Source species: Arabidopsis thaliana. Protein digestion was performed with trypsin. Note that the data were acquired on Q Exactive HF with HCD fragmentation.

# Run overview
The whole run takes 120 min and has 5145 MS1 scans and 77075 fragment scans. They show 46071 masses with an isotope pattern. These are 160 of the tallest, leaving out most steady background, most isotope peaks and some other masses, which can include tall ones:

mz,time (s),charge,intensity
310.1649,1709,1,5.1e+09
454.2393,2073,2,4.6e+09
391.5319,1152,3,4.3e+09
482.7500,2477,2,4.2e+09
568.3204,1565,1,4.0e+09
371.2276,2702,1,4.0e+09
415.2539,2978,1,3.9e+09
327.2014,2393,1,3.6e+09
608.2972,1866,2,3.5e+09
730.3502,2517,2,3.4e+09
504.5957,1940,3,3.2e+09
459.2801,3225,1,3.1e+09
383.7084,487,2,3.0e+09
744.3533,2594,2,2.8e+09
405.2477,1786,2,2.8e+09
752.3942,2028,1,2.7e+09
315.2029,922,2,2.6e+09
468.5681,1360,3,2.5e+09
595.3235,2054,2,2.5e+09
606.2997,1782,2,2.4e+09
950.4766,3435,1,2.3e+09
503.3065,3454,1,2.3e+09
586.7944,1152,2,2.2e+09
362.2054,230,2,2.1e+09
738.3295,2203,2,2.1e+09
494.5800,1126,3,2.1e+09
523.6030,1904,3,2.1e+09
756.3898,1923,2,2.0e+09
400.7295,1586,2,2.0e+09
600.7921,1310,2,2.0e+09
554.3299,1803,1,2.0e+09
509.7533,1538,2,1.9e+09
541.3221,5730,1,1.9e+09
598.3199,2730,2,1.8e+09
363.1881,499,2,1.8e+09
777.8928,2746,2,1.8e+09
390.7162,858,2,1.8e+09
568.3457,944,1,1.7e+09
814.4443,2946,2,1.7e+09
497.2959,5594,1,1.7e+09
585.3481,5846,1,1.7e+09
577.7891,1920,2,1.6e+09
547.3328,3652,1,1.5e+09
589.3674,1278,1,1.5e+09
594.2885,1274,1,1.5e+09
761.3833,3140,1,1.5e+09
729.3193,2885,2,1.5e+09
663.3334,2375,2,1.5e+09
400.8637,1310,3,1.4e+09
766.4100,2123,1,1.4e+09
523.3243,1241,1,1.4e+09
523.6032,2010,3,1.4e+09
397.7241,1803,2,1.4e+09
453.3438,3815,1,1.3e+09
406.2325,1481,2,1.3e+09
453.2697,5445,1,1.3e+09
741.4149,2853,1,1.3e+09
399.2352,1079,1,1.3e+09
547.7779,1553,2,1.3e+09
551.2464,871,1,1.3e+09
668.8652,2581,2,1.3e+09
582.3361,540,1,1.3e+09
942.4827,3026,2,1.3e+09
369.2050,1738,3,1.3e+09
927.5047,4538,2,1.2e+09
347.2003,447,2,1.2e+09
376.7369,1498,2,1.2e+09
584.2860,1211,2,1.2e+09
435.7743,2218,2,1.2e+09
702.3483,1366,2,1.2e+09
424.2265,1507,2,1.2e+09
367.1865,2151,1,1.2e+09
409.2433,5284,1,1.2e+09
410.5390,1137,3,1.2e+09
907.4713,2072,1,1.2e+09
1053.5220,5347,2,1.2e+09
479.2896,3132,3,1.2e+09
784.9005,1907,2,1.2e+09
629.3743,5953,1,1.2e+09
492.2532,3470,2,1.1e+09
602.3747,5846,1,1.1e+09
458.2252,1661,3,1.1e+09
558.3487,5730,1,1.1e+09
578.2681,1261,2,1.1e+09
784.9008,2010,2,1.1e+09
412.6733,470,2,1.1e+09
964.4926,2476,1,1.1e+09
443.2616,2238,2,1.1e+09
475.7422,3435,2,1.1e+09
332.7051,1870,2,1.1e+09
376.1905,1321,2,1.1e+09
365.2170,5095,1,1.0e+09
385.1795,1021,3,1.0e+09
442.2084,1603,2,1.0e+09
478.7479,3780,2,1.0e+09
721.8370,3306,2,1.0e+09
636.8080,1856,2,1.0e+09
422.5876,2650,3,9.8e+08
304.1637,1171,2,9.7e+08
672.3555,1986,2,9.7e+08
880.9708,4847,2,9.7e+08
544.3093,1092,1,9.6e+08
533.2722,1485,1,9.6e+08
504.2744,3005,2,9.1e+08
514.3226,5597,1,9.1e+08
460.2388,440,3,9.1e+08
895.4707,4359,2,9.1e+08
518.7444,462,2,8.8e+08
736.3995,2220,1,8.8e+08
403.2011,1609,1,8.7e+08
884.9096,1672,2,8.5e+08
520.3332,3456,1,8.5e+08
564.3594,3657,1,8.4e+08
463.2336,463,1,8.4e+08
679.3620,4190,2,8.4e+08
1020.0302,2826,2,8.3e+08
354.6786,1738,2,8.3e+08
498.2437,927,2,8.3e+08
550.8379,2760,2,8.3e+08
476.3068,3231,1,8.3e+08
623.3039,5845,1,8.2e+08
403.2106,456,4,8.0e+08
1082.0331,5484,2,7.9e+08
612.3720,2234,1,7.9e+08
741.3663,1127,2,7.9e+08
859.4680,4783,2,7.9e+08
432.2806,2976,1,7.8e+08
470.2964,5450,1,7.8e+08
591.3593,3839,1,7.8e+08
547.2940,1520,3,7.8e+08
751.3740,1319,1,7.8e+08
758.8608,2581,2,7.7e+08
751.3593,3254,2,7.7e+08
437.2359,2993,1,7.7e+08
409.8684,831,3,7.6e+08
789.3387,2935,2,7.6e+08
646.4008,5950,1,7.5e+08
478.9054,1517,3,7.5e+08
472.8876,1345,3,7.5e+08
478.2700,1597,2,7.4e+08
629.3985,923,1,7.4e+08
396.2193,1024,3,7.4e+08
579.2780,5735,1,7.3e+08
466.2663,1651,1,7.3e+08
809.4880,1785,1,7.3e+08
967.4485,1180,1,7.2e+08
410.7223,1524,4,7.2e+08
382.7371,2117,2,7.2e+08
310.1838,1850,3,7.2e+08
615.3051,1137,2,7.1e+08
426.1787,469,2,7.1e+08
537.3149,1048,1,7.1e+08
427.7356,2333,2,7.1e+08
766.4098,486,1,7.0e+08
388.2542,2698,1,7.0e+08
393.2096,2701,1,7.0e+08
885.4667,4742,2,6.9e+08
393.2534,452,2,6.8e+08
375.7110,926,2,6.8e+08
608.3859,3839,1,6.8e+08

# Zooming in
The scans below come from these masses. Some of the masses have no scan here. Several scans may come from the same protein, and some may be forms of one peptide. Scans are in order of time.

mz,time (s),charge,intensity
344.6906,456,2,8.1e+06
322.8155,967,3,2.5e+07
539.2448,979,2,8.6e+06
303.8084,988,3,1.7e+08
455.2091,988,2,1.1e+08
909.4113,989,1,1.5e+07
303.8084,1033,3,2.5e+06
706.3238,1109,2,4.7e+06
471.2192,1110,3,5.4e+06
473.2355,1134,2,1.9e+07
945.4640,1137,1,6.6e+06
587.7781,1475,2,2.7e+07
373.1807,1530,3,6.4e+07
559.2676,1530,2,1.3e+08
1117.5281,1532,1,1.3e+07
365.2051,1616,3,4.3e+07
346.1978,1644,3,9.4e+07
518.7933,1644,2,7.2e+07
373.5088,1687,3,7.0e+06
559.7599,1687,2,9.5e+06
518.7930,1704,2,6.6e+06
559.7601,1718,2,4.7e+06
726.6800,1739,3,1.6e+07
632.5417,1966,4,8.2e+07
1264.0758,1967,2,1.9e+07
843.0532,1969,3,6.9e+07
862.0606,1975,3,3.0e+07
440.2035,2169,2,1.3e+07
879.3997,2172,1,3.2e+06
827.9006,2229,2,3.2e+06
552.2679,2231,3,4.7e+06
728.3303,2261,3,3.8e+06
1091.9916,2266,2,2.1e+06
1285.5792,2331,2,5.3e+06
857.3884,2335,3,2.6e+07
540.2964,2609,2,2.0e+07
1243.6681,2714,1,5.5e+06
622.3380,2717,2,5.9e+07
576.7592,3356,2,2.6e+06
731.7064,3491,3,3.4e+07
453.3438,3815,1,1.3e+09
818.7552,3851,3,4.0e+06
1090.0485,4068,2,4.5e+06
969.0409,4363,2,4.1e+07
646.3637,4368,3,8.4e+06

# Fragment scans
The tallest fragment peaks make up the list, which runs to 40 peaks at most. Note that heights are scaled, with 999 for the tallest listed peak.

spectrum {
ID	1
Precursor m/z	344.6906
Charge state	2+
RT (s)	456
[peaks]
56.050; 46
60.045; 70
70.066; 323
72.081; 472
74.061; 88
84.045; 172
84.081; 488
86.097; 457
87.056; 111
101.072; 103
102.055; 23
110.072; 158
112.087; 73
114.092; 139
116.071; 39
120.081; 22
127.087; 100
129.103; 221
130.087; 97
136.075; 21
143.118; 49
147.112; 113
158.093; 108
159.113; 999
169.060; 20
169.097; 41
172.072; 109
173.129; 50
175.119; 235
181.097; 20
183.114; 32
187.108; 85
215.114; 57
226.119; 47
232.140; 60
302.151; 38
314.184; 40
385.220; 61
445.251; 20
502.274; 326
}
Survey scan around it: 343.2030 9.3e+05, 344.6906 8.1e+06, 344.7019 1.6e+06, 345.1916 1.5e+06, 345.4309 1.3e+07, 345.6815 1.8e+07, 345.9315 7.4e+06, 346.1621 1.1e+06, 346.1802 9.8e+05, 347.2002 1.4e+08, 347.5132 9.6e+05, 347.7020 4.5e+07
Top hit: SVGNVGR 90%
Annotated peaks: 175.119 [y1]; 232.140 [y2]; 445.251 [y4]; 502.274 [y5]; 187.108 [b2]; 158.093 [y1-NH3]; 215.114 [y2-NH3]; 314.184 [y3-NH3]; 169.097 [b2-H2O]; 226.119 [b3-H2O]; 60.045 [a1]; 159.113 [a2]; 172.072 [internal GN]; 72.081 [imm V]; 87.056 [imm N]; 112.087 [imm R-NH3]

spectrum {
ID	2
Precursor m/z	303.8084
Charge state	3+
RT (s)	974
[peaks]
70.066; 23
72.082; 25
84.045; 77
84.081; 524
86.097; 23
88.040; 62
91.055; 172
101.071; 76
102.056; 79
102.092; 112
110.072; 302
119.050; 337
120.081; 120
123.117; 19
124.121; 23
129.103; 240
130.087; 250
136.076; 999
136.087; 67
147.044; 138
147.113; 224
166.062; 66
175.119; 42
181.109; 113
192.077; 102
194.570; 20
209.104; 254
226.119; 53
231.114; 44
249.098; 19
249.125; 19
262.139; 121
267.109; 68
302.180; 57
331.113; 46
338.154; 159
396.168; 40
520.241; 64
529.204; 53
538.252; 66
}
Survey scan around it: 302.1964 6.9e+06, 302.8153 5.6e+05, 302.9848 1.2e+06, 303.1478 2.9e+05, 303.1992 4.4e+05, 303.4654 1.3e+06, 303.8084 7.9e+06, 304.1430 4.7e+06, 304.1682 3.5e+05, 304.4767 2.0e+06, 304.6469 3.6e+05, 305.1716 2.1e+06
Top hit: YAHEFDK 98%
Annotated peaks: 147.113 [y1]; 262.139 [y2]; 538.252 [y4]; 338.154 [y5++]; 129.103 [y1-H2O]; 130.087 [y1-NH3]; 520.241 [y4-H2O]; 181.109 [internal AH-CO]; 209.104 [internal AH]; 249.098 [internal HE-H2O]; 267.109 [internal HE]; 529.204 [internal HEFD]; 84.045 [imm E-H2O]; 84.081 [imm K-NH3]; 88.040 [imm D]; 102.056 [imm E]; 110.072 [imm H]; 120.081 [imm F]; 136.076 [imm Y]

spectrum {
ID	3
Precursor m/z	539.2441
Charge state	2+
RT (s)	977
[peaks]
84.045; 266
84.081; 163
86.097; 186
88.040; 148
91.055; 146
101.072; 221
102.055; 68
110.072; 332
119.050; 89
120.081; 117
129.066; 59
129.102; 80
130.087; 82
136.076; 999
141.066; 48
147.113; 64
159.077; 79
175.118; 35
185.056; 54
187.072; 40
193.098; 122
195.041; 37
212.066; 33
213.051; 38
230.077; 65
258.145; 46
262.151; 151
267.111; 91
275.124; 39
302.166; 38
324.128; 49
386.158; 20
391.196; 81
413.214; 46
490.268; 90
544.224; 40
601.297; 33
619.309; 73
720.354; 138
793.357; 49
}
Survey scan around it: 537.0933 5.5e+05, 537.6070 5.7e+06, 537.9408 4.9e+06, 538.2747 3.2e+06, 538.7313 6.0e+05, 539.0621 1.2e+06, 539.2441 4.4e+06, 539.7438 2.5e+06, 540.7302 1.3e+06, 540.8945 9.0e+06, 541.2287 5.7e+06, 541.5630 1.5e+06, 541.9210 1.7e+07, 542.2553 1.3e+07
Top hit: DNQTEVESR 99%
Annotated peaks: 175.118 [y1]; 262.151 [y2]; 391.196 [y3]; 490.268 [y4]; 619.309 [y5]; 720.354 [y6]; 230.077 [b2]; 601.297 [y5-H2O]; 212.066 [b2-H2O]; 213.051 [b2-NH3]; 88.040 [a1]; 84.045 [imm E-H2O]; 101.072 [imm Q]; 102.055 [imm E]

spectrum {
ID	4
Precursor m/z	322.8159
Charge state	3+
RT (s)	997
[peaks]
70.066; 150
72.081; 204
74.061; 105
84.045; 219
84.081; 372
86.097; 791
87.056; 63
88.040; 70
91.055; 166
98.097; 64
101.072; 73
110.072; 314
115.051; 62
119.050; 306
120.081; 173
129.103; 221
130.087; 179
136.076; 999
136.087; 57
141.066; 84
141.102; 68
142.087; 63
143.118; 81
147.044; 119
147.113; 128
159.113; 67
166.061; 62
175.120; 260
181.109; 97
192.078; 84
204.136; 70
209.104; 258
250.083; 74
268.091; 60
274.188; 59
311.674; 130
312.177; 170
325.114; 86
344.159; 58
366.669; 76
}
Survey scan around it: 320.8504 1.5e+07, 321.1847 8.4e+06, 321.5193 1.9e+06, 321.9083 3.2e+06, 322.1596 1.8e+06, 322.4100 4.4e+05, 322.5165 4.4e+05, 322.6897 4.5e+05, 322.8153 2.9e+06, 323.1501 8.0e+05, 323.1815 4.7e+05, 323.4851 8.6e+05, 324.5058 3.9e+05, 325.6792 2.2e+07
Top hit: unidentified

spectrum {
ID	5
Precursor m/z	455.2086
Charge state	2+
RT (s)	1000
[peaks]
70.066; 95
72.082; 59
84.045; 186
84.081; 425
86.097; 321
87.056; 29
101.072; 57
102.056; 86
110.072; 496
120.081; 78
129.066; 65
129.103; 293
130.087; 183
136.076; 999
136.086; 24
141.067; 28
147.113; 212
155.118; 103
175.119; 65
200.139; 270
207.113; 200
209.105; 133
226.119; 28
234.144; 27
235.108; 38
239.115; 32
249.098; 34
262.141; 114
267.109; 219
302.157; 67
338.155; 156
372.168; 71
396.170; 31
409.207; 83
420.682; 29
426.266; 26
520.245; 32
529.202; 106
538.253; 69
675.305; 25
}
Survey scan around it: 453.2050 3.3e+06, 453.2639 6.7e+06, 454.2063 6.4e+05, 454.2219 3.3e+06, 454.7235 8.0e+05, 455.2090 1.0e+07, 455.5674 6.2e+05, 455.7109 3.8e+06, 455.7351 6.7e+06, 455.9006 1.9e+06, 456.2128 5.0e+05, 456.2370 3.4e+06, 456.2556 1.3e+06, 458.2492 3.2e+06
Same neutral mass as scan 2, at another charge and at about the same time. Recurring here: scan 2's y1, y2, y4 and y5++.
Top hit: YAHEFDK 98%
Annotated peaks: 147.113 [y1]; 262.141 [y2]; 409.207 [y3]; 538.253 [y4]; 675.305 [y5]; 338.155 [y5++]; 235.108 [b2]; 372.168 [b3]; 129.103 [y1-H2O]; 130.087 [y1-NH3]; 520.245 [y4-H2O]; 207.113 [a2]; 209.105 [internal AH]; 239.115 [internal HE-CO]; 249.098 [internal HE-H2O]; 267.109 [internal HE]; 529.202 [internal HEFD]; 84.045 [imm E-H2O]; 84.081 [imm K-NH3]; 102.056 [imm E]; 110.072 [imm H]; 120.081 [imm F]; 136.076 [imm Y]

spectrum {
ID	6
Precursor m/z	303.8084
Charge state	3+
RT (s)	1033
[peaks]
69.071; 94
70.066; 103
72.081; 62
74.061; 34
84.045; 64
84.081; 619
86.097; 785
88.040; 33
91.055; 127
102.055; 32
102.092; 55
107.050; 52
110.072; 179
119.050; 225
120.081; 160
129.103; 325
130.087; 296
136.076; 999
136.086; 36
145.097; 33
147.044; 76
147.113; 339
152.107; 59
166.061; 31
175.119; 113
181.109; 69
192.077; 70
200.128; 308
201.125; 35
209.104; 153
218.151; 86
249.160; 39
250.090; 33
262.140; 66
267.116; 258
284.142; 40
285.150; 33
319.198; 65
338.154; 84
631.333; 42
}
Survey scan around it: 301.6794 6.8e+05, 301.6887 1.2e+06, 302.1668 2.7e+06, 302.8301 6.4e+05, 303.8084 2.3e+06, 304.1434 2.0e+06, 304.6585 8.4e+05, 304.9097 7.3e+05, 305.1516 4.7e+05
The same precursor as scan 2. Recurring here: scan 2's y1, y2 and y5++.
Top hit: YAHEFDK 85%
Annotated peaks: 147.113 [y1]; 74.061 [y1++]; 262.140 [y2]; 338.154 [y5++]; 129.103 [y1-H2O]; 130.087 [y1-NH3]; 84.045 [imm E-H2O]; 84.081 [imm K-NH3]; 88.040 [imm D]; 102.055 [imm E]; 110.072 [imm H]; 120.081 [imm F]; 136.076 [imm Y]

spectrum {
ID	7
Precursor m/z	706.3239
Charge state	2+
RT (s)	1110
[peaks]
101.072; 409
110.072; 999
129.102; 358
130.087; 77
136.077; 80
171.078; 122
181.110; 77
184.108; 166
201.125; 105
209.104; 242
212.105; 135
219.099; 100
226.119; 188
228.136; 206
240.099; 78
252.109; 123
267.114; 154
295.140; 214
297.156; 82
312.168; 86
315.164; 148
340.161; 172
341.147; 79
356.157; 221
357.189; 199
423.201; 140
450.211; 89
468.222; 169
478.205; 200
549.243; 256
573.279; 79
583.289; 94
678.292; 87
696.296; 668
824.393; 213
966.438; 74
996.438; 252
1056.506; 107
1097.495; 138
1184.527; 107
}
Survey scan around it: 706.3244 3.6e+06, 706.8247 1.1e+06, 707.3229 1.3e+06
Top hit: GGLSTGDKPGGEHAE 99%
Annotated peaks: 219.099 [y2]; 356.157 [y3]; 696.296 [y7]; 824.393 [y8]; 996.438 [y10]; 1097.495 [y11]; 549.243 [y11++]; 1184.527 [y12]; 228.136 [b3]; 315.164 [b4]; 1056.506 [b12]; 678.292 [y7-H2O]; 297.156 [b4-H2O]; 181.110 [internal HA-CO]; 201.125 [internal LS]; 209.104 [internal HA]; 212.105 [internal PGG]; 341.147 [internal PGGE]; 478.205 [internal PGGEH]; 110.072 [imm H]

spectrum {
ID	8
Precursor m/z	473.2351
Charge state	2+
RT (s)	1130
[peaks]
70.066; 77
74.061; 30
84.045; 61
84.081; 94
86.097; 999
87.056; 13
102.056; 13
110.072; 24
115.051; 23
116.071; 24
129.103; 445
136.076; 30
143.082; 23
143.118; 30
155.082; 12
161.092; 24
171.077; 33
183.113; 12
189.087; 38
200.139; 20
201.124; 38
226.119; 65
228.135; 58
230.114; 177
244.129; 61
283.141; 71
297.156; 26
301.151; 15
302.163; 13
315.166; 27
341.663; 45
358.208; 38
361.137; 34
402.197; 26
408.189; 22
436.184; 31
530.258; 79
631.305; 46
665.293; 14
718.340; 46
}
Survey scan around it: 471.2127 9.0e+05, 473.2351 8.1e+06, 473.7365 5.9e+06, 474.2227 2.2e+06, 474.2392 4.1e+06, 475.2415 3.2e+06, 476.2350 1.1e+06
Compared with scan 7, the neutral mass is about 466.18 Da lighter. Recurring here: that scan's b3 and b4. Shifted by that mass: that scan's y7 to 230.114 (y3 here), y8 to 358.208 (y4 here), y10 to 530.258 (y6 here), y11 to 631.305 (y7 here), y12 to 718.340 (y8 here).
Top hit: GGLSTGDKPGG 99%
Annotated peaks: 230.114 [y3]; 358.208 [y4]; 530.258 [y6]; 631.305 [y7]; 718.340 [y8]; 115.051 [b2]; 228.135 [b3]; 315.166 [b4]; 297.156 [b4-H2O]; 87.056 [a2]; 200.139 [a3]; 155.082 [internal PG]; 161.092 [internal ST-CO]; 171.077 [internal ST-H2O]; 183.113 [internal LS-H2O]; 189.087 [internal ST]; 201.124 [internal LS]; 244.129 [internal DK]; 301.151 [internal GDK]; 361.137 [internal STGD]; 402.197 [internal TGDK]; 70.066 [imm P]; 74.061 [imm T]; 84.081 [imm K-NH3]; 86.097 [imm L/I]

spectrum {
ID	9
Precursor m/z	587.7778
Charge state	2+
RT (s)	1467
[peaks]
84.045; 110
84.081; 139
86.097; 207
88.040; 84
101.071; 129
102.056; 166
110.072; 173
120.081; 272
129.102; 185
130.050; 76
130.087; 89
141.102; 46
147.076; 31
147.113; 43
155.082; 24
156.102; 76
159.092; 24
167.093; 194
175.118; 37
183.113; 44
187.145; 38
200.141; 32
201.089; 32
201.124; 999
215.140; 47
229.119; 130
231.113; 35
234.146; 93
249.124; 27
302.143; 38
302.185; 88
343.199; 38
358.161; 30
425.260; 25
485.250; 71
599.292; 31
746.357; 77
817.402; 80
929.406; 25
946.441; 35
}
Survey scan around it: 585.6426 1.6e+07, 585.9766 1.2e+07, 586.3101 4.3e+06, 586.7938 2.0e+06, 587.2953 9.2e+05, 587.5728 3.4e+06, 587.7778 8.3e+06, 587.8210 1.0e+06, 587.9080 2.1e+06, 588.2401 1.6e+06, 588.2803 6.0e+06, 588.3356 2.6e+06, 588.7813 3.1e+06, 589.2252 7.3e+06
Top hit: DIEAFNH[Carbamidomethyl]GSK 75%
Annotated peaks: 147.113 [y1]; 234.146 [y2]; 485.250 [y4]; 599.292 [y5]; 746.357 [y6]; 817.402 [y7]; 946.441 [y8]; 229.119 [b2]; 358.161 [b3]; 129.102 [y1-H2O]; 130.087 [y1-NH3]; 929.406 [y8-NH3]; 88.040 [a1]; 201.124 [a2]; 201.089 [internal EA]; 84.045 [imm E-H2O]; 84.081 [imm K-NH3]; 86.097 [imm L/I]; 102.056 [imm E]; 110.072 [imm H]; 120.081 [imm F]

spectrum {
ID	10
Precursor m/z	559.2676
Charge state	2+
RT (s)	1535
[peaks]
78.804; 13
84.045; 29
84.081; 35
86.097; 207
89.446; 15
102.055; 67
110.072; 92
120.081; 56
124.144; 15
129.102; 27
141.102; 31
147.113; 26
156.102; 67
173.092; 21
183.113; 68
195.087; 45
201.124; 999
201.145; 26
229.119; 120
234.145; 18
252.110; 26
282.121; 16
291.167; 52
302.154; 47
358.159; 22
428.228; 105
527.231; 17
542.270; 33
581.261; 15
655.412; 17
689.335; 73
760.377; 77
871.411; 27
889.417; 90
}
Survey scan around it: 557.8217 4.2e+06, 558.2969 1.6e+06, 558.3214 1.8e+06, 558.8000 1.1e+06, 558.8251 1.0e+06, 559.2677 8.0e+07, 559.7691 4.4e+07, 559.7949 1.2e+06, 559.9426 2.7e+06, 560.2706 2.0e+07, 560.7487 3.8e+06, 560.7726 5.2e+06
Top hit: DIEAFNHGSK 99%
Annotated peaks: 147.113 [y1]; 234.145 [y2]; 291.167 [y3]; 428.228 [y4]; 542.270 [y5]; 689.335 [y6]; 760.377 [y7]; 889.417 [y8]; 229.119 [b2]; 358.159 [b3]; 129.102 [y1-H2O]; 871.411 [y8-H2O]; 201.124 [a2]; 195.087 [internal HG]; 252.110 [internal NH]; 282.121 [internal HGS]; 84.045 [imm E-H2O]; 84.081 [imm K-NH3]; 86.097 [imm L/I]; 102.055 [imm E]; 110.072 [imm H]; 120.081 [imm F]

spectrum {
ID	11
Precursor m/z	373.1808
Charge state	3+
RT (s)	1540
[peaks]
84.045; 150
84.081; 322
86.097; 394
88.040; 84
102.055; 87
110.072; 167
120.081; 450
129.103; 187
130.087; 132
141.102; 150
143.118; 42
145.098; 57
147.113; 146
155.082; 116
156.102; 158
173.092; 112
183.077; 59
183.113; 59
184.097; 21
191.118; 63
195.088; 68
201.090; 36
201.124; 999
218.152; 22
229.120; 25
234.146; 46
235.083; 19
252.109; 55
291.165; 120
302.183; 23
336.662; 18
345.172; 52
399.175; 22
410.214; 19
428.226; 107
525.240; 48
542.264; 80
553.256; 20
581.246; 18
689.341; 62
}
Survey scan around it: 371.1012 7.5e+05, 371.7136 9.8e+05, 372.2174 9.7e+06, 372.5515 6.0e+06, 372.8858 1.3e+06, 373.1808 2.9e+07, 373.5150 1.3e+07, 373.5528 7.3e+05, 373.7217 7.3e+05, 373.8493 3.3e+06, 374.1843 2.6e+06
The same neutral mass as scan 10, at another charge and at about the same time. Recurring here: that scan's b2, y1, y2, y3, y4, y5 and y6.
Top hit: DIEAFNHGSK 99%
Annotated peaks: 147.113 [y1]; 234.146 [y2]; 291.165 [y3]; 428.226 [y4]; 542.264 [y5]; 689.341 [y6]; 345.172 [y6++]; 229.120 [b2]; 129.103 [y1-H2O]; 130.087 [y1-NH3]; 410.214 [y4-H2O]; 525.240 [y5-NH3]; 336.662 [y6-NH3++]; 88.040 [a1]; 201.124 [a2]; 195.088 [internal HG]; 252.109 [internal NH]; 399.175 [internal FNH]; 84.045 [imm E-H2O]; 84.081 [imm K-NH3]; 86.097 [imm L/I]; 102.055 [imm E]; 110.072 [imm H]; 120.081 [imm F]

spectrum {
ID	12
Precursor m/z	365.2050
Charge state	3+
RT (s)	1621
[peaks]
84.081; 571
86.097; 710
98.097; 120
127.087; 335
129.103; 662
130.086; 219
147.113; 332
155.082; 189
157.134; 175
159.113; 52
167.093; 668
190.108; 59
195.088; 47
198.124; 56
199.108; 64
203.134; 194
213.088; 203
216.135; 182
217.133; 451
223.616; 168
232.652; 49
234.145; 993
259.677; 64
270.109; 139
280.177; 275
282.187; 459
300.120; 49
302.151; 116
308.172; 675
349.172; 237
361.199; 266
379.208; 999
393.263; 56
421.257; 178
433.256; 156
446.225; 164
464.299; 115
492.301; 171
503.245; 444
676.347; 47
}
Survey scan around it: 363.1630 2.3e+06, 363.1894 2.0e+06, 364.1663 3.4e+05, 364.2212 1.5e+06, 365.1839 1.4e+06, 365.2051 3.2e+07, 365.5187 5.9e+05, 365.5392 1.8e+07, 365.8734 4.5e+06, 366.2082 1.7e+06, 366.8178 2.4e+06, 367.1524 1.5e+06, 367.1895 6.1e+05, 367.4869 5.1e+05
Top hit: ALH[Carbamidomethyl]IVGPDSK 50%; [Carbamidomethyl]-ALHIVGPDSK 25%
Annotated peaks, assuming the first: 147.113 [y1]; 234.145 [y2]; 349.172 [y3]; 446.225 [y4]; 223.616 [y4++]; 503.245 [y5]; 379.208 [b3]; 190.108 [b3++]; 492.301 [b4]; 129.103 [y1-H2O]; 130.086 [y1-NH3]; 216.135 [y2-H2O]; 361.199 [b3-H2O]; 157.134 [a2]; 464.299 [a4]; 127.087 [internal GP-CO]; 155.082 [internal GP]; 213.088 [internal PD]; 270.109 [internal GPD]; 280.177 [internal LH[Carbamidomethyl]-CO]; 300.120 [internal PDS]; 308.172 [internal LH[Carbamidomethyl]]; 421.257 [internal LH[Carbamidomethyl]I]; 84.081 [imm K-NH3]; 86.097 [imm L/I]

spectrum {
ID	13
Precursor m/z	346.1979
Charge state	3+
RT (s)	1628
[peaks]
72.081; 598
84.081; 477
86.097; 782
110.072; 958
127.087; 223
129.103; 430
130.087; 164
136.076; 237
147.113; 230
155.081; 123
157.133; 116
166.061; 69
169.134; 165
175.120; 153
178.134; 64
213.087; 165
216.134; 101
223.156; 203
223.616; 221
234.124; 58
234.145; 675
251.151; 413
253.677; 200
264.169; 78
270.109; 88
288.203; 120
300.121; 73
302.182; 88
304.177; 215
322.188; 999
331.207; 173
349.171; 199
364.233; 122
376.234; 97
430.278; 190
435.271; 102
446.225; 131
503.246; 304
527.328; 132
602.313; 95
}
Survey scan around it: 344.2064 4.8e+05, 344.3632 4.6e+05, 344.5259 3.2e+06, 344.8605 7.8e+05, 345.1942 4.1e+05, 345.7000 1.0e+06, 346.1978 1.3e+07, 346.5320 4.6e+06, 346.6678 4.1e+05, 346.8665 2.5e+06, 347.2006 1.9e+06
Top hit: ALHIVGPDSK 99%
Annotated peaks: 147.113 [y1]; 234.145 [y2]; 349.171 [y3]; 446.225 [y4]; 223.616 [y4++]; 503.246 [y5]; 602.313 [y6]; 322.188 [b3]; 435.271 [b4]; 129.103 [y1-H2O]; 130.087 [y1-NH3]; 216.134 [y2-H2O]; 304.177 [b3-H2O]; 157.133 [a2]; 127.087 [internal GP-CO]; 155.081 [internal GP]; 213.087 [internal PD]; 223.156 [internal LH-CO]; 251.151 [internal LH]; 270.109 [internal GPD]; 300.121 [internal PDS]; 364.233 [internal LHI]; 72.081 [imm V]; 84.081 [imm K-NH3]; 86.097 [imm L/I]; 110.072 [imm H]

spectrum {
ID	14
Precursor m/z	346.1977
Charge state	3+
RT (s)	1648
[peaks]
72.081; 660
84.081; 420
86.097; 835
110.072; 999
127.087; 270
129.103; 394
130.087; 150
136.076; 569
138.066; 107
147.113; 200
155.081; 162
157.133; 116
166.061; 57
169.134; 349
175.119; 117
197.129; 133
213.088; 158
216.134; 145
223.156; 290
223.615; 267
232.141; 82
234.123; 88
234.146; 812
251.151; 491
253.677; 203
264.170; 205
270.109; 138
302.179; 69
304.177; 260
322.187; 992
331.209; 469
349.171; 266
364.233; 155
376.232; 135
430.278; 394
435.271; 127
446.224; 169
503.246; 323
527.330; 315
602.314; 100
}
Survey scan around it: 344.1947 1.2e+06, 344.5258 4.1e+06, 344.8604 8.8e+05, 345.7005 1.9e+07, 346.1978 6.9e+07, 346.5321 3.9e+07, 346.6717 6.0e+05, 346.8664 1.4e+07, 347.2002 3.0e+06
Same precursor as scan 13 and at about the same time. Shared peaks include scan 13's b4, y1, y2, y3, y4, y4++, y5 and y6.
Top hit: ALHIVGPDSK 99%
Annotated peaks: 147.113 [y1]; 234.146 [y2]; 349.171 [y3]; 446.224 [y4]; 223.615 [y4++]; 503.246 [y5]; 602.314 [y6]; 322.187 [b3]; 435.271 [b4]; 129.103 [y1-H2O]; 130.087 [y1-NH3]; 216.134 [y2-H2O]; 304.177 [b3-H2O]; 157.133 [a2]; 127.087 [internal GP-CO]; 155.081 [internal GP]; 213.088 [internal PD]; 223.156 [internal LH-CO]; 251.151 [internal LH]; 270.109 [internal GPD]; 364.233 [internal LHI]; 72.081 [imm V]; 84.081 [imm K-NH3]; 86.097 [imm L/I]; 110.072 [imm H]

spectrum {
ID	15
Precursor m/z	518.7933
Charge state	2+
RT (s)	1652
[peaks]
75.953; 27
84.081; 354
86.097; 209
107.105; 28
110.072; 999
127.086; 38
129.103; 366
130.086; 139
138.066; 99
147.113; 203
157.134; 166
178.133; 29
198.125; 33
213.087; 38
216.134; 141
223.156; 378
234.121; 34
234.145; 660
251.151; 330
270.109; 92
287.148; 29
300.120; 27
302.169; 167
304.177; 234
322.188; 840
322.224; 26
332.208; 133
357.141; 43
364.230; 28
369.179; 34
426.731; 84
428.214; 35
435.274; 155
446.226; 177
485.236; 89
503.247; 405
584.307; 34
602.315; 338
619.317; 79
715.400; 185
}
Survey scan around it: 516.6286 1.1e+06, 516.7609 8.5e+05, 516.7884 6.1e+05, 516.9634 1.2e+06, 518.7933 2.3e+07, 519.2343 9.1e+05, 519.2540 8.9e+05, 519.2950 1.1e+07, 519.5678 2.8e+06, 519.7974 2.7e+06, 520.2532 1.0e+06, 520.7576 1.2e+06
Same neutral mass as scan 13, in a different charge state and at about the same time. The peaks in common include that scan's b3, b4, y1, y2, y4, y5 and y6.
Top hit: ALHIVGPDSK 99%
Annotated peaks: 147.113 [y1]; 234.145 [y2]; 446.226 [y4]; 503.247 [y5]; 602.315 [y6]; 715.400 [y7]; 426.731 [y8++]; 322.188 [b3]; 435.274 [b4]; 129.103 [y1-H2O]; 130.086 [y1-NH3]; 216.134 [y2-H2O]; 428.214 [y4-H2O]; 485.236 [y5-H2O]; 584.307 [y6-H2O]; 304.177 [b3-H2O]; 157.134 [a2]; 213.087 [internal PD]; 223.156 [internal LH-CO]; 251.151 [internal LH]; 270.109 [internal GPD]; 300.120 [internal PDS]; 357.141 [internal GPDS]; 369.179 [internal VGPD]; 84.081 [imm K-NH3]; 86.097 [imm L/I]; 110.072 [imm H]

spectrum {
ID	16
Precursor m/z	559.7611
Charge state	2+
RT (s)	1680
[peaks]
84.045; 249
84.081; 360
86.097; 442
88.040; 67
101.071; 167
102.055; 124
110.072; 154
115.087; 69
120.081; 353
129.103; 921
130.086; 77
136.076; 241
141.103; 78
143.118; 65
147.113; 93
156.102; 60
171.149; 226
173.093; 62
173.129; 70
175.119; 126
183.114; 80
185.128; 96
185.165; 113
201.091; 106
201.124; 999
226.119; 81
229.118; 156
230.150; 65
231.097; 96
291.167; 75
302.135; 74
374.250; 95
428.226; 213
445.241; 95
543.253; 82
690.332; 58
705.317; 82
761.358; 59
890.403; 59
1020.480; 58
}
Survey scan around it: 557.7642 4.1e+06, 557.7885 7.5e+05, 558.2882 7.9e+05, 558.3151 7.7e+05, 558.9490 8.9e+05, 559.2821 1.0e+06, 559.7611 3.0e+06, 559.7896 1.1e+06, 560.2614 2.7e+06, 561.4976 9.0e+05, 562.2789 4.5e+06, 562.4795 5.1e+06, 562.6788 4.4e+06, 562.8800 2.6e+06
Compared with scan 10, the neutral mass is about 0.99 Da heavier. Shared peaks include scan 10's b2, y1, y3 and y4. Moved by the same mass: scan 10's y5 to 543.253, y7 to 761.358, y8 to 890.403.
Top hit: DIEAFN[Deamidated]HGSK 99%
Annotated peaks: 147.113 [y1]; 291.167 [y3]; 428.226 [y4]; 543.253 [y5]; 761.358 [y7]; 890.403 [y8]; 229.118 [b2]; 129.103 [y1-H2O]; 130.086 [y1-NH3]; 88.040 [a1]; 201.124 [a2]; 84.045 [imm E-H2O]; 84.081 [imm K-NH3]; 86.097 [imm L/I]; 102.055 [imm E]; 110.072 [imm H]; 120.081 [imm F]

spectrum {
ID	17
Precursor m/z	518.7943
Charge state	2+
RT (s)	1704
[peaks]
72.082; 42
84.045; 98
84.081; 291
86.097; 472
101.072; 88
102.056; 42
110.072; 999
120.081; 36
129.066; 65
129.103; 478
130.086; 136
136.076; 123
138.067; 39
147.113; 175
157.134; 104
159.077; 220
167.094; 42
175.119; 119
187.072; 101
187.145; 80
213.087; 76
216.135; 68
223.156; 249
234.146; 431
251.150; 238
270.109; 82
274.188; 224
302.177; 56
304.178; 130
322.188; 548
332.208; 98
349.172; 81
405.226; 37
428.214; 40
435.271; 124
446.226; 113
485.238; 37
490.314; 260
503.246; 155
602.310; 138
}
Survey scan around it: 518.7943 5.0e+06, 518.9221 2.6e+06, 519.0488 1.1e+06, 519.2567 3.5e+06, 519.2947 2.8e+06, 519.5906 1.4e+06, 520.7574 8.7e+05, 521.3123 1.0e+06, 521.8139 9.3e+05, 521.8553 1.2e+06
Same precursor as scan 15. The peaks in common include scan 15's b3, b4, y1, y2, y4, y5 and y6.
Top hit: ALHIVGPDSK 99%
Annotated peaks: 147.113 [y1]; 234.146 [y2]; 349.172 [y3]; 446.226 [y4]; 503.246 [y5]; 602.310 [y6]; 322.188 [b3]; 435.271 [b4]; 129.103 [y1-H2O]; 130.086 [y1-NH3]; 216.135 [y2-H2O]; 428.214 [y4-H2O]; 485.238 [y5-H2O]; 304.178 [b3-H2O]; 157.134 [a2]; 213.087 [internal PD]; 223.156 [internal LH-CO]; 251.150 [internal LH]; 270.109 [internal GPD]; 72.082 [imm V]; 84.081 [imm K-NH3]; 86.097 [imm L/I]; 110.072 [imm H]

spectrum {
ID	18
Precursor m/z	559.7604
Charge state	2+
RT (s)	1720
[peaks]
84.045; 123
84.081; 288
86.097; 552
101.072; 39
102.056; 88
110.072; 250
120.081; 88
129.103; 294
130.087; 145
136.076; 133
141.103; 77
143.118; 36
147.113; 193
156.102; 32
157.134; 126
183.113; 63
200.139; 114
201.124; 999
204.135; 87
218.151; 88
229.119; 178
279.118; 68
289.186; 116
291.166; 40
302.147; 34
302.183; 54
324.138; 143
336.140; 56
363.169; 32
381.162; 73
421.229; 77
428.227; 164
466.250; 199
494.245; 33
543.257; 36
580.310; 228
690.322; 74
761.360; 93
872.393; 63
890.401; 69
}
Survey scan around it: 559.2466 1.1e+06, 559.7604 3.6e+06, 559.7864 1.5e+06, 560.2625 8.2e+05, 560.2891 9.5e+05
Same precursor as scan 16. Recurring here: scan 16's b2, y1, y3, y4, y5, y7 and y8.
Top hit: DIEAFN[Deamidated]HGSK 99%
Annotated peaks: 147.113 [y1]; 291.166 [y3]; 428.227 [y4]; 543.257 [y5]; 690.322 [y6]; 761.360 [y7]; 890.401 [y8]; 229.119 [b2]; 129.103 [y1-H2O]; 130.087 [y1-NH3]; 872.393 [y8-H2O]; 201.124 [a2]; 84.045 [imm E-H2O]; 84.081 [imm K-NH3]; 86.097 [imm L/I]; 102.056 [imm E]; 110.072 [imm H]; 120.081 [imm F]

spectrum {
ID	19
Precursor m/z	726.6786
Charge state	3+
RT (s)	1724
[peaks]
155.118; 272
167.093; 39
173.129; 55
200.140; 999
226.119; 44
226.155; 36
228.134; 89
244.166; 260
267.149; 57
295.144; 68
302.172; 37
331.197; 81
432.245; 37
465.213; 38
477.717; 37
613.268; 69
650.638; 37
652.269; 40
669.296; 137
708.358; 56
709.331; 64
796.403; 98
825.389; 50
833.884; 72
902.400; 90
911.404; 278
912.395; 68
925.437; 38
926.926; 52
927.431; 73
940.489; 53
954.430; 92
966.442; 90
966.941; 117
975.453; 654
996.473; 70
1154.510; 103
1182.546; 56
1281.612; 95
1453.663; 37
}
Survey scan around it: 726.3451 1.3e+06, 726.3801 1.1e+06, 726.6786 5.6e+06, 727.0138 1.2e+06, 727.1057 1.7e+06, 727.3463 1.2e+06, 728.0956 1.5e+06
Top hit: no reliable match

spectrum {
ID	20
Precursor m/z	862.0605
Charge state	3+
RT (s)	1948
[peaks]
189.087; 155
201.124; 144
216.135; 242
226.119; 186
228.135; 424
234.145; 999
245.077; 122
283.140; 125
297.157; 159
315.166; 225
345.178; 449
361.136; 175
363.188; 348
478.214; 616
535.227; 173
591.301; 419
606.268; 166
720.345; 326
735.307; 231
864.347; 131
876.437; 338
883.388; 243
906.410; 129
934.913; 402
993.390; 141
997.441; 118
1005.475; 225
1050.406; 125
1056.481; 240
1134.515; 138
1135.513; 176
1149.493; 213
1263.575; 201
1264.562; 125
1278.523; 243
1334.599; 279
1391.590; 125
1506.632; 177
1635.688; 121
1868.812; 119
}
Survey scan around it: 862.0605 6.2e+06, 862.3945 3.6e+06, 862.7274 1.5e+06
Against scan 7, this peptide measures about 1172.53 Da heavier. The peaks in common include that scan's b3 and b4. Moved by the same mass, divided by the ion's charge: that scan's y7 to 1868.812 (y17 here), y11++ to 1135.513 (y21++ here).
Top hit: GGLSTGDKPGGEH[Carbamidomethyl]AEEEGVEIDESK 55%; GGLSTGDKPGGE[Carbamidomethyl]HAEEEGVEIDESK 15%
Annotated peaks, assuming the first: 234.145 [y2]; 363.188 [y3]; 478.214 [y4]; 591.301 [y5]; 720.345 [y6]; 876.437 [y8]; 1005.475 [y9]; 1134.515 [y10]; 1263.575 [y11]; 1334.599 [y12]; 1868.812 [y17]; 934.913 [y17++]; 1135.513 [y21++]; 228.135 [b3]; 315.166 [b4]; 1056.481 [b12]; 883.388 [b18++]; 997.441 [b20++]; 216.135 [y2-H2O]; 345.178 [y3-H2O]; 297.157 [b4-H2O]; 189.087 [internal ST]; 201.124 [internal LS]; 245.077 [internal DE]; 361.136 [internal STGD]; 535.227 [internal PGGEH[Carbamidomethyl]]; 606.268 [internal PGGEH[Carbamidomethyl]A]

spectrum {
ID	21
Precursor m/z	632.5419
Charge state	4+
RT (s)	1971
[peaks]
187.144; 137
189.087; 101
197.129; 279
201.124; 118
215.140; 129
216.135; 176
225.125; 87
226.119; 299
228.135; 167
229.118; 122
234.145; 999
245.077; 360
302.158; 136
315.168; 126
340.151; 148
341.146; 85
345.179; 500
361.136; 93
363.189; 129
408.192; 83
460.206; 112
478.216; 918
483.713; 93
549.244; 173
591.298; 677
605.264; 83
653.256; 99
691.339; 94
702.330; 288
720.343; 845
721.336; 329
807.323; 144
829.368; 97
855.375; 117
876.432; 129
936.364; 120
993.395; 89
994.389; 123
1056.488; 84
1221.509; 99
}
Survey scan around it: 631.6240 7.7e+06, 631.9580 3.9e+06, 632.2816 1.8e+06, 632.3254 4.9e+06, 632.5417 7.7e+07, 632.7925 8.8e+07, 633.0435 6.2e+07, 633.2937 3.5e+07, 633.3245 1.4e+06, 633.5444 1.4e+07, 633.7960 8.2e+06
Relative to scan 7, the neutral mass is about 1115.51 Da heavier. The peaks in common include scan 7's b3, b4 and b12.
Top hit: GGLSTGDKPGGEHAEEEGVEIDESK 90%
Annotated peaks: 234.145 [y2]; 363.189 [y3]; 478.216 [y4]; 591.298 [y5]; 720.343 [y6]; 876.432 [y8]; 829.368 [y15++]; 228.135 [b3]; 315.168 [b4]; 1056.488 [b12]; 216.135 [y2-H2O]; 345.179 [y3-H2O]; 460.206 [y4-H2O]; 702.330 [y6-H2O]; 189.087 [internal ST]; 201.124 [internal LS]; 229.118 [internal VE]; 245.077 [internal DE]; 341.146 [internal PGGE]; 361.136 [internal STGD]; 549.244 [internal PGGEHA]

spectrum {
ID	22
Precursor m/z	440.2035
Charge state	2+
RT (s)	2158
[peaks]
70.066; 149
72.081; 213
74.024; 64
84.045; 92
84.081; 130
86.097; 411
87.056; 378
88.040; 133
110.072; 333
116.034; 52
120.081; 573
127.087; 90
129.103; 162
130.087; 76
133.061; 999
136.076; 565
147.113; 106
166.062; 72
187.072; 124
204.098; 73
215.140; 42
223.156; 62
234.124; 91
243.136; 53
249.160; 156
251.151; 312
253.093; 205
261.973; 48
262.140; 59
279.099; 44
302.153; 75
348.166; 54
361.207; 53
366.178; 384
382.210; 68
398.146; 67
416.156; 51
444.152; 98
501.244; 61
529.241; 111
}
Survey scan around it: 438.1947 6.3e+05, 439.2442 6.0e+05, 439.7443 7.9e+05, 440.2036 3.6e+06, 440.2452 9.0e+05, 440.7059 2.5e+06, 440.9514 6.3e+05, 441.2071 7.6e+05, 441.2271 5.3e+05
Top hit: LHDYFAN 95%
Annotated peaks: 133.061 [y1]; 204.098 [y2]; 251.151 [b2]; 366.178 [b3]; 529.241 [b4]; 116.034 [y1-NH3]; 187.072 [y2-NH3]; 348.166 [b3-H2O]; 223.156 [a2]; 501.244 [a4]; 253.093 [internal HD]; 279.099 [internal DY]; 416.156 [internal HDY]; 86.097 [imm L/I]; 87.056 [imm N]; 88.040 [imm D]; 110.072 [imm H]; 120.081 [imm F]; 136.076 [imm Y]

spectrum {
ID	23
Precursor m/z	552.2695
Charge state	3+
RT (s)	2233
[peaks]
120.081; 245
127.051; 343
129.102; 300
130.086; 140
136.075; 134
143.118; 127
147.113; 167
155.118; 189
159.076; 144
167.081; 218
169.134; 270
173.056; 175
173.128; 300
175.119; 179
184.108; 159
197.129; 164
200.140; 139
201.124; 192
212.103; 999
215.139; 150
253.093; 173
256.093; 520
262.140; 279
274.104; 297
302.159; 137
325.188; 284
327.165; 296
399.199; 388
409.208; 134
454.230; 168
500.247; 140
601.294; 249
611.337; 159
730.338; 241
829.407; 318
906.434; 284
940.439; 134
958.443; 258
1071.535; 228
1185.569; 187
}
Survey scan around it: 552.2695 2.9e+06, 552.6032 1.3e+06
Top hit: GDTVPNLEVETTHDK 99%
Annotated peaks: 147.113 [y1]; 262.140 [y2]; 399.199 [y3]; 500.247 [y4]; 601.294 [y5]; 730.338 [y6]; 829.407 [y7]; 958.443 [y8]; 1071.535 [y9]; 1185.569 [y10]; 173.056 [b2]; 274.104 [b3]; 129.102 [y1-H2O]; 130.086 [y1-NH3]; 940.439 [y8-H2O]; 256.093 [b3-H2O]; 325.188 [internal PNL]; 454.230 [internal PNLE]

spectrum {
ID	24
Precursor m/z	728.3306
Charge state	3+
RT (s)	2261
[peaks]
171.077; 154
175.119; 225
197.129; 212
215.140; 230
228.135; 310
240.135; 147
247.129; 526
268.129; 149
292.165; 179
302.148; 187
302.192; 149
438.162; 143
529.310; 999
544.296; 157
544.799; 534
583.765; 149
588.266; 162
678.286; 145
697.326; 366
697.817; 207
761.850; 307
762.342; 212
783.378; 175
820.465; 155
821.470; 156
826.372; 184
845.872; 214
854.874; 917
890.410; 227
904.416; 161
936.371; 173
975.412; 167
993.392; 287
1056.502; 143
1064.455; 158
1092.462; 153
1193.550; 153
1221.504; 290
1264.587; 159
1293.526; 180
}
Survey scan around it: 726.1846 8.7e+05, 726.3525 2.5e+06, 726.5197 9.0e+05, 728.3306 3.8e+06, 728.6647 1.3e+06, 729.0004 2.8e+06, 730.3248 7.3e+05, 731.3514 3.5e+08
Relative to scan 21, this peptide measures about 344.17 Da lighter. The peaks in common include that scan's b3 and b12. Shifted by that mass: scan 21's y5 to 247.129 (y2 here).
Top hit: GGLSTGDKPGGEHAEEEGVEID 99%
Annotated peaks: 247.129 [y2]; 228.135 [b3]; 588.266 [b7]; 1056.502 [b12]; 1193.550 [b13]; 1264.587 [b14]; 697.326 [b15++]; 761.850 [b16++]; 826.372 [b17++]; 854.874 [b18++]; 904.416 [b19++]; 845.872 [b18-H2O++]

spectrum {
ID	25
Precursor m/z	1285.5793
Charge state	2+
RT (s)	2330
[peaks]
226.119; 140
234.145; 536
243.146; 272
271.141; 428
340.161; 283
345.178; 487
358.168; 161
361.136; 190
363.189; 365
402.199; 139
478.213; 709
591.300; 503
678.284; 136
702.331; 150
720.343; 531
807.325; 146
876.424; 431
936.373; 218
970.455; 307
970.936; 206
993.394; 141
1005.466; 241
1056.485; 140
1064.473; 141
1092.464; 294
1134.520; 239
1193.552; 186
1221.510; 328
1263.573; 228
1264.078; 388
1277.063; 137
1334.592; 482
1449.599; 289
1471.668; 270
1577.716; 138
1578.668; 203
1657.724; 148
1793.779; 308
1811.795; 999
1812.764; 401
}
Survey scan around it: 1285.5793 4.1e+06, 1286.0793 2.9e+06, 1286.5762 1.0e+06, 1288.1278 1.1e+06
Against scan 21, this peptide measures about 43.01 Da heavier. The peaks in common include that scan's y2, y3, y4, y5, y6 and y8. Shifted by that mass: that scan's b3 to 271.141, b4 to 358.168.
Top hit: [Carbamyl]-GGLSTGDKPGGEHAEEEGVEIDESK 85%
Annotated peaks: 234.145 [y2]; 363.189 [y3]; 478.213 [y4]; 591.300 [y5]; 720.343 [y6]; 876.424 [y8]; 1005.466 [y9]; 1134.520 [y10]; 1263.573 [y11]; 1334.592 [y12]; 1471.668 [y13]; 1657.724 [y15]; 1811.795 [y17]; 1056.485 [y20++]; 271.141 [b3]; 358.168 [b4]; 970.455 [b11]; 345.178 [y3-H2O]; 702.331 [y6-H2O]; 1793.779 [y17-H2O]; 340.161 [b4-H2O]; 243.146 [a3]; 1277.063 [p-NH3++]; 361.136 [internal STGD]; 402.199 [internal TGDK]

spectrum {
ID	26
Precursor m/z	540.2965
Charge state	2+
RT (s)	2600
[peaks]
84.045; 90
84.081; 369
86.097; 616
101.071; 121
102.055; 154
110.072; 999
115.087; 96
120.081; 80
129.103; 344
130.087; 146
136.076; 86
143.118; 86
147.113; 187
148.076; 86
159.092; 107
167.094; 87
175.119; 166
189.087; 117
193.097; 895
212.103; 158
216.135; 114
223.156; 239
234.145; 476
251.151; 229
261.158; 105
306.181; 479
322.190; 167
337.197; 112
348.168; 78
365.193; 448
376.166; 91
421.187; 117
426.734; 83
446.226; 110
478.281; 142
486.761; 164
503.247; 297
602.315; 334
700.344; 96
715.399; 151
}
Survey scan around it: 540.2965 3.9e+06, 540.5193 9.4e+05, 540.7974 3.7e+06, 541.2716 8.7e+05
Relative to scan 17, this peptide measures about 43.00 Da heavier. Recurring here: that scan's y1, y2, y4, y5 and y6. Shifted by that mass: scan 17's b3 to 365.193, b4 to 478.281.
Top hit: [Carbamyl]-ALHIVGPDSK 80%
Annotated peaks: 147.113 [y1]; 234.145 [y2]; 446.226 [y4]; 503.247 [y5]; 602.315 [y6]; 715.399 [y7]; 426.734 [y8++]; 365.193 [b3]; 478.281 [b4]; 129.103 [y1-H2O]; 130.087 [y1-NH3]; 216.135 [y2-H2O]; 337.197 [a3]; 223.156 [internal LH-CO]; 251.151 [internal LH]; 84.081 [imm K-NH3]; 86.097 [imm L/I]; 110.072 [imm H]

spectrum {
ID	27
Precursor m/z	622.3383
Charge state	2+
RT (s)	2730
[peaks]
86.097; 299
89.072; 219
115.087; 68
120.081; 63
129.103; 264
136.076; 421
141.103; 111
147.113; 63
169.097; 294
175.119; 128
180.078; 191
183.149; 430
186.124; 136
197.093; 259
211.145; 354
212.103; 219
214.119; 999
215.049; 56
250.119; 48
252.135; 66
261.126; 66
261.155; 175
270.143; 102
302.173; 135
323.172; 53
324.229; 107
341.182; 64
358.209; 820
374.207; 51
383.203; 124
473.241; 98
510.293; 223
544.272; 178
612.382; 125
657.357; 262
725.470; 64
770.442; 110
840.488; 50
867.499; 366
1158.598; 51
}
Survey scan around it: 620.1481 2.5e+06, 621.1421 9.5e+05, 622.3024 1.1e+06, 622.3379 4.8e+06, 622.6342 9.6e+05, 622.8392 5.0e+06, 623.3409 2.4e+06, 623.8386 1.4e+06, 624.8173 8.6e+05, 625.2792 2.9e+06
Top hit: VNYPIIADPNK 99%
Annotated peaks: 147.113 [y1]; 261.155 [y2]; 358.209 [y3]; 473.241 [y4]; 544.272 [y5]; 657.357 [y6]; 770.442 [y7]; 867.499 [y8]; 214.119 [b2]; 129.103 [y1-H2O]; 341.182 [y3-NH3]; 197.093 [b2-NH3]; 186.124 [a2]; 183.149 [internal PI-CO]; 211.145 [internal PI]; 212.103 [internal PN]; 261.126 [internal YP]; 324.229 [internal PII]; 374.207 [internal YPI]; 510.293 [internal PIIAD]; 86.097 [imm L/I]; 136.076 [imm Y]

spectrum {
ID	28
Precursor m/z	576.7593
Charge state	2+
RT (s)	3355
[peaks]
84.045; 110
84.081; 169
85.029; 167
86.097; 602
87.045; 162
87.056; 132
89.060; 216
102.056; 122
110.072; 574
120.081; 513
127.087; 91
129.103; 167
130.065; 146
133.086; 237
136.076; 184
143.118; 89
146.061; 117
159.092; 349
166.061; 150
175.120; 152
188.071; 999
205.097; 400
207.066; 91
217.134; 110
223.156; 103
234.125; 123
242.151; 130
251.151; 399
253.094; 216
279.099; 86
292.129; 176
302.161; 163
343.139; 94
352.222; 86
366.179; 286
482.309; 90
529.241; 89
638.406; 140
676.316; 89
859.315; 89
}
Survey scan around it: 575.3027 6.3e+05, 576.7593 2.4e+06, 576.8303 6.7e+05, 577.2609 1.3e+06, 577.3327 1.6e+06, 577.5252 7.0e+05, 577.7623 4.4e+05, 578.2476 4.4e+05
Compared with scan 22, the neutral mass is about 273.11 Da heavier. Shared peaks include scan 22's b2, b3 and b4.
Top hit: LHDYFANSW 99%
Annotated peaks: 205.097 [y1]; 292.129 [y2]; 251.151 [b2]; 366.179 [b3]; 529.241 [b4]; 676.316 [b5]; 223.156 [a2]; 253.094 [internal HD]; 279.099 [internal DY]; 86.097 [imm L/I]; 87.056 [imm N]; 110.072 [imm H]; 120.081 [imm F]; 136.076 [imm Y]; 159.092 [imm W]

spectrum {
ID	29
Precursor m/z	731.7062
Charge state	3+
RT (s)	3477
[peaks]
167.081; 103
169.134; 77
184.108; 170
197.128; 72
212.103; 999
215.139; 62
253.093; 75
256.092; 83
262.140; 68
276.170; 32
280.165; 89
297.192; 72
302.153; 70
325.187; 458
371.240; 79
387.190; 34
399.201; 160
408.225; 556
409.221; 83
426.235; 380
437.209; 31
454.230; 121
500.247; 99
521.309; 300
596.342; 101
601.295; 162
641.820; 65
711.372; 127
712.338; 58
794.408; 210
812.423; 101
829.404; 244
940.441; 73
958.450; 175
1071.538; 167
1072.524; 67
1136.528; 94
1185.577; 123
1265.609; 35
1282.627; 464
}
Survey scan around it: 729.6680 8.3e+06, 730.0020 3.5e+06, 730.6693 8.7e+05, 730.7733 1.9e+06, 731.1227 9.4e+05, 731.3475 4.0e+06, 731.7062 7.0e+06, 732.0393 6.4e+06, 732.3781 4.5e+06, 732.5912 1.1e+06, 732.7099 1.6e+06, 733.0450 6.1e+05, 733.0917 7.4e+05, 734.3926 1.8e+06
Compared with scan 23, this peptide measures about 538.31 Da heavier. The peaks in common include that scan's y2, y3, y4, y5, y7, y8, y9 and y10. Shifted by that mass: scan 23's b2 to 711.372 (b7 here), b3 to 812.423 (b8 here).
Top hit: [Carbamidomethyl]-PGITLGDTVPNLEVETTHDK 75%
Annotated peaks: 262.140 [y2]; 399.201 [y3]; 500.247 [y4]; 601.295 [y5]; 829.404 [y7]; 958.450 [y8]; 1071.538 [y9]; 1185.577 [y10]; 1282.627 [y11]; 641.820 [y11++]; 212.103 [b2]; 325.187 [b3]; 426.235 [b4]; 596.342 [b6]; 711.372 [b7]; 812.423 [b8]; 940.441 [y8-H2O]; 1265.609 [y11-NH3]; 408.225 [b4-H2O]; 521.309 [b5-H2O]; 794.408 [b8-H2O]; 184.108 [a2]; 297.192 [a3]; 169.134 [internal VP-CO]; 197.128 [internal VP]; 215.139 [internal IT]; 253.093 [internal HD]; 387.190 [internal TLGD]; 454.230 [internal PNLE]

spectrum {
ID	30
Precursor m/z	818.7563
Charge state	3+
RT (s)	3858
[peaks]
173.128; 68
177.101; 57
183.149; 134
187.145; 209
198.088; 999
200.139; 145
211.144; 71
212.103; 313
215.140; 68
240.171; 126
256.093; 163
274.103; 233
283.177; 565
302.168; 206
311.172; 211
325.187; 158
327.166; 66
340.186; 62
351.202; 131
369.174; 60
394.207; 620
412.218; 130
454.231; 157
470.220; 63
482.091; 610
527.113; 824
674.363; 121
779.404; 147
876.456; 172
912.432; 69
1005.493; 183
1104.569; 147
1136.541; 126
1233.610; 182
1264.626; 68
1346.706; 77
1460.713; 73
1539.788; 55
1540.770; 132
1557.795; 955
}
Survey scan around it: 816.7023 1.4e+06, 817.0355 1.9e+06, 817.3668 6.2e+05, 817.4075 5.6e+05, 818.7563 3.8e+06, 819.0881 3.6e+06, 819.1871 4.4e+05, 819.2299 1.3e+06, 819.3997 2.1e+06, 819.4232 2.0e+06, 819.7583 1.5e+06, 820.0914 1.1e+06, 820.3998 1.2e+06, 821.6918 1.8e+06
Top hit: [Carbamyl]-PGITLGDTVPNLEVETTHDKFK 85%
Annotated peaks: 674.363 [y5]; 876.456 [y7]; 1005.493 [y8]; 1104.569 [y9]; 1233.610 [y10]; 1346.706 [y11]; 1557.795 [y13]; 779.404 [y13++]; 198.088 [b2]; 311.172 [b3]; 412.218 [b4]; 1539.788 [y13-H2O]; 1540.770 [y13-NH3]; 394.207 [b4-H2O]; 283.177 [a3]; 187.145 [internal IT-CO]; 212.103 [internal PN]; 215.140 [internal IT]; 256.093 [internal GDT-H2O]; 274.103 [internal GDT]; 325.187 [internal PNL]; 454.231 [internal PNLE]

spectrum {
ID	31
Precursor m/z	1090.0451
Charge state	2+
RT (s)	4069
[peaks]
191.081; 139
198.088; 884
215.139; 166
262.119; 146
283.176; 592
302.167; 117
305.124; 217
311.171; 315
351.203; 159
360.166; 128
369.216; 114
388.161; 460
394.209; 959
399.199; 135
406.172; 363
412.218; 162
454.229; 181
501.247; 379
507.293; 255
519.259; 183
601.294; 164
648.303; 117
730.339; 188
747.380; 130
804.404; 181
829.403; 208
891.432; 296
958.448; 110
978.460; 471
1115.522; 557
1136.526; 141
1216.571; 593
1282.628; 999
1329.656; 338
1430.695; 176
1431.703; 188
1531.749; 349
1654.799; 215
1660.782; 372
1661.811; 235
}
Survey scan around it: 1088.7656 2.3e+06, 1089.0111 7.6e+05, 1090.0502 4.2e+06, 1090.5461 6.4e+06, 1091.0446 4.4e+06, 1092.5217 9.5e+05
Compared with scan 30, this peptide measures about 275.17 Da lighter. The peaks in common include that scan's b2, b3 and b4. Moved by the same mass: that scan's y5 to 399.199 (y3 here), y7 to 601.294 (y5 here), y9 to 829.403 (y7 here), y10 to 958.448 (y8 here), y13 to 1282.628 (y11 here).
Top hit: [Carbamyl]-PGITLGDTVPNLEVETTHDK 80%
Annotated peaks: 399.199 [y3]; 601.294 [y5]; 730.339 [y6]; 829.403 [y7]; 958.448 [y8]; 1282.628 [y11]; 1654.799 [y15]; 198.088 [b2]; 311.171 [b3]; 412.218 [b4]; 394.209 [b4-H2O]; 507.293 [b5-H2O]; 283.176 [a3]; 215.139 [internal IT]; 454.229 [internal PNLE]

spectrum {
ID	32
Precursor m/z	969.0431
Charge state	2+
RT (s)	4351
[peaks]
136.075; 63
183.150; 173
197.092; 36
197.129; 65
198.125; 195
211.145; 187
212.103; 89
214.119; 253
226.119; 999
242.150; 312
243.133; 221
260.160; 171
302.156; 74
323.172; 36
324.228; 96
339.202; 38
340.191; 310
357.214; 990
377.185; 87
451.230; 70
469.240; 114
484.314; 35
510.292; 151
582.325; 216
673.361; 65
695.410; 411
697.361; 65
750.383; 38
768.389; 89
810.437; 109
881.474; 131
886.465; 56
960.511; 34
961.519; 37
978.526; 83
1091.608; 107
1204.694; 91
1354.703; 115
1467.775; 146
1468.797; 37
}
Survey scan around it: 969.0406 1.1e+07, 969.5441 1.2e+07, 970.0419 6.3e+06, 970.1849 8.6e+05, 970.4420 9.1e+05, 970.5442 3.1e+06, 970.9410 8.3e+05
Top hit: VNYPIIADPNKEIIPQL 90%
Annotated peaks: 260.160 [y2]; 357.214 [y3]; 214.119 [b2]; 377.185 [b3]; 886.465 [b8]; 1354.703 [b12]; 1467.775 [b13]; 242.150 [y2-H2O]; 243.133 [y2-NH3]; 339.202 [y3-H2O]; 340.191 [y3-NH3]; 197.092 [b2-NH3]; 183.150 [internal PI-CO]; 198.125 [internal PQ-CO]; 211.145 [internal PI]; 212.103 [internal PN]; 226.119 [internal PQ]; 324.228 [internal PII]; 469.240 [internal PNKE]; 484.314 [internal KEII]; 510.292 [internal PIIAD]; 582.325 [internal PNKEI]; 695.410 [internal PNKEII]; 136.075 [imm Y]

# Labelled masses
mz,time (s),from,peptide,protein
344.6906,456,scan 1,SVGNVGR,HMGB5
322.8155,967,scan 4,unassigned,-
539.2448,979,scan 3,DNQTEVESR,HMGB5
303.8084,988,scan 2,YAHEFDK,PER1
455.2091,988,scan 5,YAHEFDK,PER1
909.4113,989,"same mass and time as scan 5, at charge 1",YAHEFDK,PER1
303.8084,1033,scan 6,YAHEFDK,PER1
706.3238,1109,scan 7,GGLSTGDKPGGEHAE,EM6
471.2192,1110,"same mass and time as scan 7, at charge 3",GGLSTGDKPGGEHAE,EM6
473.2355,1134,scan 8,GGLSTGDKPGG,EM6
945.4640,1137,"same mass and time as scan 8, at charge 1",GGLSTGDKPGG,EM6
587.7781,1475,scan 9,DIEAFNH[Carbamidomethyl]GSK (uncertain),"PER1, if the peptide is right"
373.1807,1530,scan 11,DIEAFNHGSK,PER1
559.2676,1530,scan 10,DIEAFNHGSK,PER1
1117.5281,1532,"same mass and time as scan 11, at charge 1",DIEAFNHGSK,PER1
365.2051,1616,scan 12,ALH[Carbamidomethyl]IVGPDSK (only a guess),"PER1, if the peptide is right"
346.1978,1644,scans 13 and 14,ALHIVGPDSK,PER1
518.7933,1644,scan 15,ALHIVGPDSK,PER1
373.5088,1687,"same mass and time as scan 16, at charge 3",DIEAFN[Deamidated]HGSK,PER1
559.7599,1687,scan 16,DIEAFN[Deamidated]HGSK,PER1
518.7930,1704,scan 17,ALHIVGPDSK,PER1
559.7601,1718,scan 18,DIEAFN[Deamidated]HGSK,PER1
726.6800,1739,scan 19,unassigned,-
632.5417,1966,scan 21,GGLSTGDKPGGEHAEEEGVEIDESK,EM6
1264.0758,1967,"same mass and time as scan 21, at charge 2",GGLSTGDKPGGEHAEEEGVEIDESK,EM6
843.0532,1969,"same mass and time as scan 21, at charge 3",GGLSTGDKPGGEHAEEEGVEIDESK,EM6
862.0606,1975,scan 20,GGLSTGDKPGGEH[Carbamidomethyl]AEEEGVEIDESK (uncertain),"EM6, if the peptide is right"
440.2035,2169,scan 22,LHDYFAN,PER1
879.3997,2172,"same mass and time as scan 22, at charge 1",LHDYFAN,PER1
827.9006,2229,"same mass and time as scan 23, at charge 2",GDTVPNLEVETTHDK,PER1
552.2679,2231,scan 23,GDTVPNLEVETTHDK,PER1
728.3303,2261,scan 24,GGLSTGDKPGGEHAEEEGVEID,EM6
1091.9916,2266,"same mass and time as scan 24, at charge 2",GGLSTGDKPGGEHAEEEGVEID,EM6
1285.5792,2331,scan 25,[Carbamyl]-GGLSTGDKPGGEHAEEEGVEIDESK,EM6
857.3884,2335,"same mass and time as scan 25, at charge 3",[Carbamyl]-GGLSTGDKPGGEHAEEEGVEIDESK,EM6
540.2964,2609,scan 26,[Carbamyl]-ALHIVGPDSK (uncertain),"PER1, if the peptide is right"
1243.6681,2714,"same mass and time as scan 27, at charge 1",VNYPIIADPNK,PER1
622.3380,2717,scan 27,VNYPIIADPNK,PER1
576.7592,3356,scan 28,LHDYFANSW,PER1
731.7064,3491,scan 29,[Carbamidomethyl]-PGITLGDTVPNLEVETTHDK (uncertain),"PER1, if the peptide is right"
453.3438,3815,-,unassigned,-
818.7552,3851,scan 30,[Carbamyl]-PGITLGDTVPNLEVETTHDKFK,PER1
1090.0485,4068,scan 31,[Carbamyl]-PGITLGDTVPNLEVETTHDK (uncertain),"PER1, if the peptide is right"
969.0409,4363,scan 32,VNYPIIADPNKEIIPQL,PER1
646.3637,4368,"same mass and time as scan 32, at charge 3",VNYPIIADPNKEIIPQL,PER1

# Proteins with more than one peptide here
- Scans 1 and 3: 2 peptides of High mobility group B protein 5 (HMGB5, O49597). These scans cover residues 3-11 and 61-67 of its 125 residues.
- Scans 2, 5, 6, 10, 11, 13, 14, 15, 16, 17, 18, 22, 23, 27, 28, 30 and 32: 9 peptides of 1-Cys peroxiredoxin PER1 (PER1, O04005). These scans cover residues 2-32, 56-62, 84-110 and 123-132 of its 216 residues. Scans 9, 12, 26, 29 and 31 may belong here too.
- Scans 7, 8, 21, 24 and 25: 4 peptides of Em-like protein GEA6 (EM6, Q02973). These scans cover residues 63-87 of its 92 residues. Scan 20 may belong here too.